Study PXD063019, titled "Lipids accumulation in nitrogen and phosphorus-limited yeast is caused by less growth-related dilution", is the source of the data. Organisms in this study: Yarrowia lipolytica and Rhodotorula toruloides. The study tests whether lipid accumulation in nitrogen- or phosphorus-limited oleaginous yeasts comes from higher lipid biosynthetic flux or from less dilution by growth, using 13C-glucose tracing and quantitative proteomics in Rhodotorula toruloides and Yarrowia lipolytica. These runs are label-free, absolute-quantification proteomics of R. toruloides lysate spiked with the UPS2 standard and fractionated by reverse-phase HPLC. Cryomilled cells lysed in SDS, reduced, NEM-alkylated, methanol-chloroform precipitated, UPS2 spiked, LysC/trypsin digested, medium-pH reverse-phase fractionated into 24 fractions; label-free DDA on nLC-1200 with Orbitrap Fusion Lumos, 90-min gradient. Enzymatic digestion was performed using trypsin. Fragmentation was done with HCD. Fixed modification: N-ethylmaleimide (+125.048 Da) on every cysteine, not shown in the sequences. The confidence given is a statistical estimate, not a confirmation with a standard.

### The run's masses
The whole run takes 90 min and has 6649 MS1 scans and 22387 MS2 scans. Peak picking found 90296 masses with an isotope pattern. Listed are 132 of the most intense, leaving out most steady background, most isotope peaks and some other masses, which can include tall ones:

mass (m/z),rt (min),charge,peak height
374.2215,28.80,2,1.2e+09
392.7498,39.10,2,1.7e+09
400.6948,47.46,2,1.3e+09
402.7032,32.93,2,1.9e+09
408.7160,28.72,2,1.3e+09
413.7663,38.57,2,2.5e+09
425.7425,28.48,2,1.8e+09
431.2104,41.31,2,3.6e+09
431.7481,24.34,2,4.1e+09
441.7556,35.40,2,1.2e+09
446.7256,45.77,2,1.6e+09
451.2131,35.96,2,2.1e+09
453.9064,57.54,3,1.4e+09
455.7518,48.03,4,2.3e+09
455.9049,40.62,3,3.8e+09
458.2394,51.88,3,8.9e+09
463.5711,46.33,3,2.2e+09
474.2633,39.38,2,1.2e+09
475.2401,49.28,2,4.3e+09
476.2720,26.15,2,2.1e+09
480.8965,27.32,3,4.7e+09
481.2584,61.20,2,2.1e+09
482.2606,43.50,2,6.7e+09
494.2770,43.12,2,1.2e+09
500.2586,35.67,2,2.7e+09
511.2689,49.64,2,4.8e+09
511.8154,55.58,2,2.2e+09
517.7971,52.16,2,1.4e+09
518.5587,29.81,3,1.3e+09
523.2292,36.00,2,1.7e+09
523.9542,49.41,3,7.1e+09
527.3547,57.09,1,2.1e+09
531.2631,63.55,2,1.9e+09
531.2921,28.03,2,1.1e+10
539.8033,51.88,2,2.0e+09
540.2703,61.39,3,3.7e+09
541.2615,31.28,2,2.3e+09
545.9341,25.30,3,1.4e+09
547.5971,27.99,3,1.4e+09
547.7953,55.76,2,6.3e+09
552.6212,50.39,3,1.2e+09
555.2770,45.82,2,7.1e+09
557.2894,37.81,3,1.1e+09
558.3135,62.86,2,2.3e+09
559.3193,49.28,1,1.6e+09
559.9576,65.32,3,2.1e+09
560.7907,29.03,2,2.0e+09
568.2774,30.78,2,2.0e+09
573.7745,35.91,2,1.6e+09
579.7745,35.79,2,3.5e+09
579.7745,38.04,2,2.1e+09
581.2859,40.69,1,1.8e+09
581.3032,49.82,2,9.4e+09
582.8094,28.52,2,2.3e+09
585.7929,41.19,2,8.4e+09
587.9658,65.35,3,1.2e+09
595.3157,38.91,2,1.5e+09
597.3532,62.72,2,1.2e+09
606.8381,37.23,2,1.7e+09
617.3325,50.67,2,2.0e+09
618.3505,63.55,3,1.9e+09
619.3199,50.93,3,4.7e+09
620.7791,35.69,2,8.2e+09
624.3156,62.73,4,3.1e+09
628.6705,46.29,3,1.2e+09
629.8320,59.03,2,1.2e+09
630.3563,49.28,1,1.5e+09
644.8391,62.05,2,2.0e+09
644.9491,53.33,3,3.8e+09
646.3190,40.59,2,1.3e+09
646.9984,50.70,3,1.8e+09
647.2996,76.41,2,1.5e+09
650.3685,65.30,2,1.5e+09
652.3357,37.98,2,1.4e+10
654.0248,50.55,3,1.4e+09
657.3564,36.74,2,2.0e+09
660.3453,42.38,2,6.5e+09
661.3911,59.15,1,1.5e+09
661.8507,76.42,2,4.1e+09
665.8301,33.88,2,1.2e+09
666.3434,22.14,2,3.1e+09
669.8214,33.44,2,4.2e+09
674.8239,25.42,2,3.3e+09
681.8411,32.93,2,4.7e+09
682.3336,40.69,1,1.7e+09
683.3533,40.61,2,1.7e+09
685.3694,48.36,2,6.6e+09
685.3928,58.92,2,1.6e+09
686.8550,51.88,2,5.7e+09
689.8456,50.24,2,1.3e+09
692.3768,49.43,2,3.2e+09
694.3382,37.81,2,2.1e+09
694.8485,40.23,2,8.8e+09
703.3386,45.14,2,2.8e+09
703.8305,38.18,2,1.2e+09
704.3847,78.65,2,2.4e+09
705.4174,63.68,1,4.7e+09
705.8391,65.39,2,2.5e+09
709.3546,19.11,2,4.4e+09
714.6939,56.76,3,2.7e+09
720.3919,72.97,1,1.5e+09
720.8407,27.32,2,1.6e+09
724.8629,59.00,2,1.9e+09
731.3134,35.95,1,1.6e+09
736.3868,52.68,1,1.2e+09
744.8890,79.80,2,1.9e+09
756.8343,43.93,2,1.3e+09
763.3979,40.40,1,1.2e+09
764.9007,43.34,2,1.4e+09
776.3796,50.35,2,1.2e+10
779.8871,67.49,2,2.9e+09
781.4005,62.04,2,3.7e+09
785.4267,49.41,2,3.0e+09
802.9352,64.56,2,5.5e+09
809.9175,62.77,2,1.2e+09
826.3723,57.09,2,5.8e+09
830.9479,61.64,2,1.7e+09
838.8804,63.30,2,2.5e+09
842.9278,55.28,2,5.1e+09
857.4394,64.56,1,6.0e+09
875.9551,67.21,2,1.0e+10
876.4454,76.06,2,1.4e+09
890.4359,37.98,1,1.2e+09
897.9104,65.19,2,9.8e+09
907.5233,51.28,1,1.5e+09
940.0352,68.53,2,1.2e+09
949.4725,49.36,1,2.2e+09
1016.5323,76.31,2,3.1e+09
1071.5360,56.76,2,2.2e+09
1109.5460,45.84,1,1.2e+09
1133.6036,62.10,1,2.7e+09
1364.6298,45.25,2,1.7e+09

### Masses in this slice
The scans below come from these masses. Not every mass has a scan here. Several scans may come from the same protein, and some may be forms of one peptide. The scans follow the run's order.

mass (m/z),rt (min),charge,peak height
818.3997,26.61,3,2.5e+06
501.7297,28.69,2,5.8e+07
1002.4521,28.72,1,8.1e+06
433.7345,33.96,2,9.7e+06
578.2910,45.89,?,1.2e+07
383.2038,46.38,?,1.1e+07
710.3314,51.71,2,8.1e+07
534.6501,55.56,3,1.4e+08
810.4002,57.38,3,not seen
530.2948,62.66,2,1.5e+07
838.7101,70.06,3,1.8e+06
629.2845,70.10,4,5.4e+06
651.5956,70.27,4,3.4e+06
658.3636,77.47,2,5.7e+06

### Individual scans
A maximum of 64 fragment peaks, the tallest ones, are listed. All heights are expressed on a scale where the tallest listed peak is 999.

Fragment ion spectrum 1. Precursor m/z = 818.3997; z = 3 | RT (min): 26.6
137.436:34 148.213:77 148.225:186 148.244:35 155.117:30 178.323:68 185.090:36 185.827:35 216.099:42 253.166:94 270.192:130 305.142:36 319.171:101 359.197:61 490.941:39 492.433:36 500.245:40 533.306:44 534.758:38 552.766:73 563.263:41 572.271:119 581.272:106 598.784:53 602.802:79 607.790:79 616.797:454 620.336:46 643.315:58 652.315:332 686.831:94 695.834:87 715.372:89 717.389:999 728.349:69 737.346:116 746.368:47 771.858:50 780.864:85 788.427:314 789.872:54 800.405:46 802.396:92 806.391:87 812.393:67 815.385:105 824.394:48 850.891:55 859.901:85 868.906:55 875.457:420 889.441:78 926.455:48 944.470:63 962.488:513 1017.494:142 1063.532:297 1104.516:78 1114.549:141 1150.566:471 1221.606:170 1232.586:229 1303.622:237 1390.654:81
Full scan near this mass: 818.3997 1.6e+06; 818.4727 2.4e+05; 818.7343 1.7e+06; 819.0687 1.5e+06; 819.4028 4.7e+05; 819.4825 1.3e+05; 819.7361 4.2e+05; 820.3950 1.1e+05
Best match: LRPSSSSSSQSGAASTSSAPSTLSGR
ID confidence: almost certain
Protein: Uncharacterized protein (FGENESH: predicted gene_7.90, A0A0K3CDP9)
Fragment ions: 185.090 int PS, 216.099 int SQ, 253.166 b2-NH3, 270.192 b2, 319.171 y3, 359.197 y7++, 500.245 b10-H2O++, 533.306 y5, 552.766 b11++, 572.271 b12-H2O++, 581.272 b12++, 607.790 b13-H2O++, 616.797 b13++, 620.336 y6, 643.315 b14-H2O++, 652.315 b14++, 686.831 b15-H2O++, 695.834 b15++, 715.372 b7, 717.389 y7, 737.346 b16-H2O++, 780.864 b17-H2O++, 788.427 y8, 789.872 b17++, 802.396 b8, 812.393 precursor-H2O+++, 859.901 b19-H2O++, 868.906 b19++, 875.457 y9, 889.441 b9, 944.470 y10-H2O, 962.488 y10, 1017.494 b10, 1063.532 y11, 1104.516 b11, 1150.566 y12, 1221.606 y13, 1232.586 b13, 1303.622 b14, 1390.654 b15

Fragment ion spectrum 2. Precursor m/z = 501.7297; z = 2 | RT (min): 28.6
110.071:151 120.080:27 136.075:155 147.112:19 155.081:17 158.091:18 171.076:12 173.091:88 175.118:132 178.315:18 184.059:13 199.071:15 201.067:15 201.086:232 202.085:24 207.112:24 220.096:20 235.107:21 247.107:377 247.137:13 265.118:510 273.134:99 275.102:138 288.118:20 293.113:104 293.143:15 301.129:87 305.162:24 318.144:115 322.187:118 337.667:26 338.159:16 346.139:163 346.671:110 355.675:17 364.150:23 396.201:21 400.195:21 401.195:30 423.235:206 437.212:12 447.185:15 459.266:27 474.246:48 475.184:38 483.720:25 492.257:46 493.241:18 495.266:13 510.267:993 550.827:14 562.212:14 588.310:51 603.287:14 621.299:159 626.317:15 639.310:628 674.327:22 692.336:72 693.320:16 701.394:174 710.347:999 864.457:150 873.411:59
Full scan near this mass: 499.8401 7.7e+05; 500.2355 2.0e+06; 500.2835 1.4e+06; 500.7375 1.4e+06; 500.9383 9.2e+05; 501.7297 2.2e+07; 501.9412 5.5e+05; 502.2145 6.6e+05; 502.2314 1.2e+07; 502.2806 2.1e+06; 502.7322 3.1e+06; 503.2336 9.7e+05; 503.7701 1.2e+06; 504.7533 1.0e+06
Best match: EYAESTFR
ID confidence: almost certain
Protein: Putative Exopolyphosphatase (FGENESH: predicted gene_6.365, A0A0K3CG82)
Fragment ions: 120.080 imm. F, 136.075 imm. Y, 158.091 y1-NH3, 173.091 int AE-CO, 175.118 y1, 201.086 int AE, 207.112 int YA-CO, 235.107 int YA, 265.118 a2, 275.102 b2-H2O, 288.118 int AES, 293.113 b2, 305.162 y2-NH3, 322.187 y2, 346.139 b3-H2O, 346.671 y6-H2O++, 355.675 y6++, 364.150 b3, 423.235 y3, 437.212 y7++, 475.184 b4-H2O, 492.257 y4-H2O, 493.241 y4-NH3, 510.267 y4, 562.212 b5-H2O, 621.299 y5-H2O, 639.310 y5, 692.336 y6-H2O, 693.320 y6-NH3, 710.347 y6, 873.411 y7

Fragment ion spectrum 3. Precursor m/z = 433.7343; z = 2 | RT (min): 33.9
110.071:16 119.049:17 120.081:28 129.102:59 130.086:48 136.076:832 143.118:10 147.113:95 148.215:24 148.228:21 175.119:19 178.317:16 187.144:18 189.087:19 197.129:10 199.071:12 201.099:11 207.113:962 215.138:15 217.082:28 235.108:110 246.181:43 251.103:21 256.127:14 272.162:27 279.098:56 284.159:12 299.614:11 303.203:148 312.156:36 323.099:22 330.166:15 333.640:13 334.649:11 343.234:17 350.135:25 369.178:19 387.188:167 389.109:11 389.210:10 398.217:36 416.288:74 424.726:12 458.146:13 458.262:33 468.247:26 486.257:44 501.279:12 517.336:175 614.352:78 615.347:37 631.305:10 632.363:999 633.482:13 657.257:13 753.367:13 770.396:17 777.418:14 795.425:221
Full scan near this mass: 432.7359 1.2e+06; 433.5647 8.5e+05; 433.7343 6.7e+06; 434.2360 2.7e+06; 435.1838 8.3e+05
Best match: AYDTLGVK
ID confidence: almost certain
Protein: Putative Phosphoadenylyl-sulfate reductase Thioredoxin (FGENESH: predicted gene_17.186, A0A0K3CRW2)
Fragment ions: 129.102 y1-H2O, 130.086 y1-NH3, 136.076 imm. Y, 147.113 y1, 187.144 int TL-CO, 189.087 int DT-CO, 197.129 int TL-H2O, 199.071 int DT-H2O, 207.113 a2, 215.138 int TL, 217.082 int DT, 235.108 b2, 246.181 y2, 251.103 int YD-CO, 272.162 int TLG, 279.098 int YD, 303.203 y3, 312.156 int DTL-H2O, 330.166 int DTL, 350.135 b3, 387.188 int DTLG, 389.210 y7-H2O++, 398.217 y7++, 416.288 y4, 424.726 precursor-H2O++, 517.336 y5, 614.352 y6-H2O, 632.363 y6, 777.418 y7-H2O, 795.425 y7

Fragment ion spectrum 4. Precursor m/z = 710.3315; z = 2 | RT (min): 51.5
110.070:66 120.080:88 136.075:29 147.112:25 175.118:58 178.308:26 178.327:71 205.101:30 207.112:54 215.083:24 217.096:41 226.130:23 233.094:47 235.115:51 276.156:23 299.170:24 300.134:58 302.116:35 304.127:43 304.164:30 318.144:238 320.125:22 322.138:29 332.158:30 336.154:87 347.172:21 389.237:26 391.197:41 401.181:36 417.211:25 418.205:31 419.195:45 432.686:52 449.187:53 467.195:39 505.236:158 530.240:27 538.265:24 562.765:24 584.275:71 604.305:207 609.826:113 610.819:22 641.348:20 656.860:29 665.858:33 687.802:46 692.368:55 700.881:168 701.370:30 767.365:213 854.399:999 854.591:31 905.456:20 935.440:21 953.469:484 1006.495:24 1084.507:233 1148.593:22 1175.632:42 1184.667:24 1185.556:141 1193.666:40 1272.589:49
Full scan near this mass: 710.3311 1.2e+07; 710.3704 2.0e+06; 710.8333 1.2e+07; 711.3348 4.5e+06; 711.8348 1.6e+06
Best match: FSTMVSYVSNER
ID confidence: almost certain
Protein: Acyl-coenzyme A oxidase (FGENESH: predicted gene_11.7, A0A0K3CME7)
Fragment ions: 120.080 imm. F, 136.075 imm. Y, 175.118 y1, 205.101 int TM-CO, 207.112 a2, 215.083 int TM-H2O, 217.096 b2-H2O, 233.094 int TM, 302.116 int STM-H2O, 304.164 y2, 318.144 b3-H2O, 320.125 int STM, 336.154 b3, 401.181 y3-NH3, 418.205 y3, 419.195 y7-NH3++, 449.187 b4-H2O, 467.195 b4, 505.236 y4, 584.275 y10-H2O++, 604.305 y5, 767.365 y6, 854.399 y7, 953.469 y8, 1084.507 y9, 1185.556 y10, 1272.589 y11

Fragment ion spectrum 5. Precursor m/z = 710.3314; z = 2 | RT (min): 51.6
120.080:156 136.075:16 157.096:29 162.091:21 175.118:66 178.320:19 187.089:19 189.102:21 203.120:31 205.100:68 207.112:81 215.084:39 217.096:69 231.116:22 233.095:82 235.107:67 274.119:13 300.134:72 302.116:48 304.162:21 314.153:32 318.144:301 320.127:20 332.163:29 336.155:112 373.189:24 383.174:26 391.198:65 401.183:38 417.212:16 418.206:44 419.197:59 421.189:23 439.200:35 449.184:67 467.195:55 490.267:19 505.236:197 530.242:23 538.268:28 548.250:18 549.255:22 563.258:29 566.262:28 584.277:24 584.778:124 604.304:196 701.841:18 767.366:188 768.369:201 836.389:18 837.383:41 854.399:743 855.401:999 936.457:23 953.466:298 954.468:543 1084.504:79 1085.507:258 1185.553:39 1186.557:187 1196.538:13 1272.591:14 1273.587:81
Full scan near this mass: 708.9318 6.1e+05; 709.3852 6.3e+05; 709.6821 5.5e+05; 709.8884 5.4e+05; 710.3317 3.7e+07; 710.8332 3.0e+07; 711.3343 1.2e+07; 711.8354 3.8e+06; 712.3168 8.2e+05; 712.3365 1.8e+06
The same precursor as scan 4 and at about the same time. Recurring here: scan 4's y4, y5, y6, y7, y8, y9, y10 and y11.
Best match: FSTMVSYVSNER
ID confidence: almost certain
Protein: Acyl-coenzyme A oxidase (FGENESH: predicted gene_11.7, A0A0K3CME7)
Fragment ions: 120.080 imm. F, 136.075 imm. Y, 175.118 y1, 203.120 int MV-CO, 205.100 int TM-CO, 207.112 a2, 215.084 int TM-H2O, 217.096 b2-H2O, 231.116 int MV, 233.095 int TM, 235.107 b2, 302.116 int STM-H2O, 304.162 y2, 314.153 int TMV-H2O, 318.144 b3-H2O, 320.127 int STM, 332.163 int TMV, 336.155 b3, 418.206 y3, 419.197 int STMV, 439.200 a4, 449.184 b4-H2O, 467.195 b4, 505.236 y4, 538.268 a5, 548.250 b5-H2O, 566.262 b5, 584.277 y10-H2O++, 604.304 y5, 767.366 y6, 836.389 y7-H2O, 854.399 y7, 953.466 y8, 1084.504 y9, 1185.553 y10, 1272.591 y11

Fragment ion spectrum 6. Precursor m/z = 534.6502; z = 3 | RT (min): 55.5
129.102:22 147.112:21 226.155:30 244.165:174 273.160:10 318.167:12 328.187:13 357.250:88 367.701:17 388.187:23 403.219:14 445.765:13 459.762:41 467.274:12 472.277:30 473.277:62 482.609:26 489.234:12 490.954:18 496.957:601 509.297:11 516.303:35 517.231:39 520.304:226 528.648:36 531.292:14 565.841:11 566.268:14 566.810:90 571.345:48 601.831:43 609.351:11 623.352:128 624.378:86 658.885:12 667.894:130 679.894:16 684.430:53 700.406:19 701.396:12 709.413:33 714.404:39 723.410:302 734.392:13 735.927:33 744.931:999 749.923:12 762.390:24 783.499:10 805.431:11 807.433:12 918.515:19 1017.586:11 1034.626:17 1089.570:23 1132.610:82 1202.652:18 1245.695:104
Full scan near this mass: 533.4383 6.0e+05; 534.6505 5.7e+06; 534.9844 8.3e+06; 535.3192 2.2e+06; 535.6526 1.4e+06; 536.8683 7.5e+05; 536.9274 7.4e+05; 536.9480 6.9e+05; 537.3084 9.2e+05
Best match: LATSLRLPPPTNPPK
ID confidence: about even
Protein: Uncharacterized protein (AAT19DRAFT_9526, A0A2T0A2E8), if the peptide is right
Fragment ions: 129.102 y1-H2O, 147.112 y1, 226.155 y2-H2O, 244.165 y2, 473.277 y13+++, 496.957 y14+++, 528.648 precursor-H2O+++, 624.378 b6-H2O, 658.885 y12++, 679.894 b13++, 700.406 y13-H2O++, 709.413 y13++, 735.927 y14-H2O++, 744.931 y14++

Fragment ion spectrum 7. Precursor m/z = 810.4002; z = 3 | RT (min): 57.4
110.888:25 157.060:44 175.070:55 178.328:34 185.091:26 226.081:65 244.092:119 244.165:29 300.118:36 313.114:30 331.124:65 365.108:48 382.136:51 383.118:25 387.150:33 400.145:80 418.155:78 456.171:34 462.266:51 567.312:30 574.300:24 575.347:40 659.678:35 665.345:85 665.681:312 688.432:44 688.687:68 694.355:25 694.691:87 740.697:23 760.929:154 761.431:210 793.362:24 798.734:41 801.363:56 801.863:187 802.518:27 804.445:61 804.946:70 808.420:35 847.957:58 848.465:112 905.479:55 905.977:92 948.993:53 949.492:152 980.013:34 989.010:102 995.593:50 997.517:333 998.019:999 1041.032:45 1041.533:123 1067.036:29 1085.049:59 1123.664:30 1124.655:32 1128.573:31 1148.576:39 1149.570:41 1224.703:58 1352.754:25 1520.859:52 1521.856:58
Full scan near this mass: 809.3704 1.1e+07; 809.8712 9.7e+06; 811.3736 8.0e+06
Best match: SSSSSPSDSSPAQTQGHLLLSLSR
ID confidence: almost certain
Protein: Uncharacterized protein (FGENESH: predicted gene_7.90, A0A0K3CDP9)
Fragment ions: 157.060 b2-H2O, 175.070 b2, 244.092 b3-H2O, 300.118 int PSD, 331.124 b4-H2O, 387.150 int SPSD, 418.155 b5-H2O, 462.266 y4, 575.347 y5, 688.432 y6, 760.929 y14++, 761.431 y14++ iso1, 804.445 y15++, 804.946 y15++ iso1, 847.957 y16++, 848.465 y16++ iso1, 905.479 y17++, 905.977 y17++ iso1, 948.993 y18++, 989.010 y19-NH3++, 995.593 y9, 997.517 y19++, 1041.032 y20++, 1123.664 y10, 1224.703 y11, 1352.754 y12, 1520.859 y14, 1521.856 y14 iso1

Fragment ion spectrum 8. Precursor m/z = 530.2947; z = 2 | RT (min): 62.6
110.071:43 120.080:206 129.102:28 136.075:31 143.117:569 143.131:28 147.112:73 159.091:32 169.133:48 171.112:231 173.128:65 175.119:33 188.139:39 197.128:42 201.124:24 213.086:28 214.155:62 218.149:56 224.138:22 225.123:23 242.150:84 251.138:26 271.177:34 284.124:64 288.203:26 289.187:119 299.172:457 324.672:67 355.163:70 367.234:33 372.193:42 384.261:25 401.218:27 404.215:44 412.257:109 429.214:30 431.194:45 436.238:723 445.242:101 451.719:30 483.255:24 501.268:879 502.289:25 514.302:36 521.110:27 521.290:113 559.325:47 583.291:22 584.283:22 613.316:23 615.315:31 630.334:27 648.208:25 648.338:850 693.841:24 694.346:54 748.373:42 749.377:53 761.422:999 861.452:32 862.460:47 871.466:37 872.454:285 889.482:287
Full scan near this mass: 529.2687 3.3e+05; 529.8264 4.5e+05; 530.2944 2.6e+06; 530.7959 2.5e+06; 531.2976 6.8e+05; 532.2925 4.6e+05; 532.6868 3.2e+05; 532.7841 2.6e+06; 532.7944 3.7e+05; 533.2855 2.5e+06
Best match: GLQLFPDAAK
ID confidence: almost certain
Protein: Putative UbiE/COQ5 family methyltransferase (AAT19DRAFT_8873, A0A2T0AIF7)
Fragment ions: 120.080 imm. F, 129.102 y1-H2O, 143.117 a2, 147.112 y1, 171.112 b2, 201.124 y2-NH3, 213.086 int PD, 214.155 int LQ-CO, 218.149 y2, 242.150 int LQ, 251.138 y5++, 271.177 a3, 284.124 int PDA, 289.187 y3, 299.172 b3, 324.672 y6++, 355.163 int PDAA, 384.261 a4, 404.215 y4, 412.257 b4, 431.194 int FPDA, 436.238 y8-H2O++, 445.242 y8++, 483.255 y5-H2O, 501.268 y5, 521.290 precursor-H2O++, 559.325 b5, 630.334 y6-H2O, 648.338 y6, 761.422 y7, 871.466 y8-H2O, 872.454 y8-NH3, 889.482 y8

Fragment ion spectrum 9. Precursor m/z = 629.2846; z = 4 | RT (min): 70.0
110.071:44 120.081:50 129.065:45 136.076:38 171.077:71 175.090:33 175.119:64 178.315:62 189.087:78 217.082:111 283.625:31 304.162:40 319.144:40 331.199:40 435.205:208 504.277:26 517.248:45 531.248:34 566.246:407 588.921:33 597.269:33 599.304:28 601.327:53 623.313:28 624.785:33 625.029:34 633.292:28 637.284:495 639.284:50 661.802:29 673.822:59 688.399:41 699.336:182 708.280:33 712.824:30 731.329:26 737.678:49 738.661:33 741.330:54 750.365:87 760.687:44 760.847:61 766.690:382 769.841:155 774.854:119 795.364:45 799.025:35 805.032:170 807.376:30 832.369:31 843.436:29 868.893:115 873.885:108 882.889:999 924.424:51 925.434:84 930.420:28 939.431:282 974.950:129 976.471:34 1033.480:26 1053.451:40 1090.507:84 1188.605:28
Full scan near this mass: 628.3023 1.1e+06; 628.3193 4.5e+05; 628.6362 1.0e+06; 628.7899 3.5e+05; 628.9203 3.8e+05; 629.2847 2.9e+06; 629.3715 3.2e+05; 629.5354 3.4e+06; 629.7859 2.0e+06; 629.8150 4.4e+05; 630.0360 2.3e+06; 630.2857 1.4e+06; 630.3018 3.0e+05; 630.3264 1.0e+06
Best match: TDSDFRPSFSHFGGPEIAMMER
ID confidence: almost certain
Protein: Putative UbiE/COQ5 family methyltransferase (AAT19DRAFT_8873, A0A2T0AIF7)
Fragment ions: 110.071 imm. H, 120.081 imm. F, 175.119 y1, 189.087 a2, 217.082 b2, 283.625 y4++, 304.162 y2, 319.144 y5++, 435.205 y3, 517.248 y9++, 566.246 y4, 624.785 precursor-H2O++++, 625.029 precursor-NH3++++, 637.284 y5, 639.284 b11++, 699.336 y18+++, 712.824 b12++, 737.678 y19+++, 741.330 b13++, 750.365 y6, 766.690 y20+++, 769.841 b14++, 805.032 y21+++, 873.885 b16-H2O++, 882.889 b16++, 930.420 b17-H2O++, 939.431 b17++, 974.950 b18++, 976.471 y8, 1033.480 y9, 1090.507 y10

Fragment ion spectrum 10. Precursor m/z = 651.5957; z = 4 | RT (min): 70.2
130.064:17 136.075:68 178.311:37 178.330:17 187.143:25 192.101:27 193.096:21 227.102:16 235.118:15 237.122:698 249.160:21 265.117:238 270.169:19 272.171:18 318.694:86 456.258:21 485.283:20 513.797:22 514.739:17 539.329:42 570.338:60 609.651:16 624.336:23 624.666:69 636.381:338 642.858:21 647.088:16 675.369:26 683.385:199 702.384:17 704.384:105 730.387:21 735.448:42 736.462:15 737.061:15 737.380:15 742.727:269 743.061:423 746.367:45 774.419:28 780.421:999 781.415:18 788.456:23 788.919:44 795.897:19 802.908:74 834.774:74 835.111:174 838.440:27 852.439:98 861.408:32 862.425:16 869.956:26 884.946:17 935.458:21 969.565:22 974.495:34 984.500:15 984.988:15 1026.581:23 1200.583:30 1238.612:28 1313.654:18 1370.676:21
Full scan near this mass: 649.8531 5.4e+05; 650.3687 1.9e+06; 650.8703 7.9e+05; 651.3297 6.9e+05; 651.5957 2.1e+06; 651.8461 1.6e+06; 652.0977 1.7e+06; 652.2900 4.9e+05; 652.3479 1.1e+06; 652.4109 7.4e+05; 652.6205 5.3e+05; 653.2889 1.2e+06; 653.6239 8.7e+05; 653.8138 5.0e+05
Best match: TYLDSYREPLPELGPHVPPGIPR
ID confidence: almost certain
Protein: non-specific serine/threonine protein kinase (AAT19DRAFT_9009, A0A2T0AIV1)
Fragment ions: 136.075 imm. Y, 227.102 int EP, 235.118 int PH, 237.122 a2, 265.117 b2, 270.169 y5++, 272.171 y2, 318.694 y6++, 485.283 y9++, 513.797 y10++, 514.739 b8++, 539.329 y5, 570.338 y11++, 636.381 y6, 647.088 precursor-H2O++++, 675.369 y18+++, 683.385 y13++, 704.384 y19+++, 735.448 y7, 742.727 y20+++, 743.061 y20+++ iso1, 780.421 y21+++, 788.456 y15++, 834.774 y22+++, 835.111 y22+++ iso1, 969.565 y9, 984.500 b17++, 1026.581 y10, 1238.612 b10

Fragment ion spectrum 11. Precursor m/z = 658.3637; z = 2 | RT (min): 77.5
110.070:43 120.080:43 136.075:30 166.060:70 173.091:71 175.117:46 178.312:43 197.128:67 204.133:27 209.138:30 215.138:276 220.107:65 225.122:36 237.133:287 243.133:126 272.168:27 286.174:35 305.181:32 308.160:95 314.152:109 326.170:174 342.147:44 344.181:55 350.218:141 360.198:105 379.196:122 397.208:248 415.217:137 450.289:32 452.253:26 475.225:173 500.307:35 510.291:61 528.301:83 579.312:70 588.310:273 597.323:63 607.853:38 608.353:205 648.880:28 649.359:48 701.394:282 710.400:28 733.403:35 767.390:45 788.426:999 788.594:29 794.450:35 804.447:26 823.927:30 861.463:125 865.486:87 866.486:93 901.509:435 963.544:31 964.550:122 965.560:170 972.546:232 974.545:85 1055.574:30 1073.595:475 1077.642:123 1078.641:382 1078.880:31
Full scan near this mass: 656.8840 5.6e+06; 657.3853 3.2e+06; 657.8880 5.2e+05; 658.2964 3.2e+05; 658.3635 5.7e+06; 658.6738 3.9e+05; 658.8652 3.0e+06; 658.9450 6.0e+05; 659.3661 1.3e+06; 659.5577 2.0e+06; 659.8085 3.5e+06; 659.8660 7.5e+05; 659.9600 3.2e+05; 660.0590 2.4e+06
Best match: EITALSLLDNAR
ID confidence: almost certain
Protein: non-specific serine/threonine protein kinase (AAT19DRAFT_9009, A0A2T0AIV1)
Fragment ions: 173.091 int TA, 175.117 y1, 215.138 a2, 225.122 b2-H2O, 243.133 b2, 286.174 int ITA, 326.170 b3-H2O, 344.181 b3, 360.198 y3, 397.208 b4-H2O, 415.217 b4, 475.225 y4, 500.307 a5, 510.291 b5-H2O, 528.301 b5, 588.310 y5, 597.323 b6-H2O, 649.359 precursor-H2O++, 701.394 y6, 788.426 y7, 901.509 y8, 972.546 y9, 1055.574 y10-H2O, 1073.595 y10

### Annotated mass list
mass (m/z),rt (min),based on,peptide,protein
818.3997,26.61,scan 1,LRPSSSSSSQSGAASTSSAPSTLSGR,Uncharacterized protein (A0A0K3CDP9)
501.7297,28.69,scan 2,EYAESTFR,Putative Exopolyphosphatase (A0A0K3CG82)
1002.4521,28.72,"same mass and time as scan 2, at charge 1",EYAESTFR,Putative Exopolyphosphatase (A0A0K3CG82)
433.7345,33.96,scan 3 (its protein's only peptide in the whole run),AYDTLGVK,Putative Phosphoadenylyl-sulfate reductase Thioredoxin (A0A0K3CRW2) (rests on one peptide)
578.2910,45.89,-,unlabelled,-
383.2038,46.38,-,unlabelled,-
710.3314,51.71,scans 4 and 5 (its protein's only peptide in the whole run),FSTMVSYVSNER,Acyl-coenzyme A oxidase (A0A0K3CME7) (rests on one peptide)
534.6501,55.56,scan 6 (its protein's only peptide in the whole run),LATSLRLPPPTNPPK (only a guess),"Uncharacterized protein (A0A2T0A2E8), if the peptide is right (rests on one peptide)"
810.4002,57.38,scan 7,SSSSSPSDSSPAQTQGHLLLSLSR,Uncharacterized protein (A0A0K3CDP9)
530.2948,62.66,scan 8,GLQLFPDAAK,Putative UbiE/COQ5 family methyltransferase (A0A2T0AIF7)
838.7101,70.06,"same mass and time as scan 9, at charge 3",TDSDFRPSFSHFGGPEIAMMER,Putative UbiE/COQ5 family methyltransferase (A0A2T0AIF7)
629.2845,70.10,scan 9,TDSDFRPSFSHFGGPEIAMMER,Putative UbiE/COQ5 family methyltransferase (A0A2T0AIF7)
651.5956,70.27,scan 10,TYLDSYREPLPELGPHVPPGIPR,non-specific serine/threonine protein kinase (A0A2T0AIV1)
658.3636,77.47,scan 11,EITALSLLDNAR,non-specific serine/threonine protein kinase (A0A2T0AIV1)

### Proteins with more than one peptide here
- Scans 1 and 7: 2 peptides of Uncharacterized protein (FGENESH: predicted gene_7.90, A0A0K3CDP9). These scans cover residues 61-86 and 669-692 of its 754 residues.
- Scans 8 and 9: 2 peptides of Putative UbiE/COQ5 family methyltransferase (AAT19DRAFT_8873, A0A2T0AIF7). These scans cover residues 27-48 and 153-162 of its 292 residues.
- Scans 10 and 11: 2 peptides of non-specific serine/threonine protein kinase (AAT19DRAFT_9009, A0A2T0AIV1). These scans cover residues 777-788 and 1123-1145 of its 1696 residues.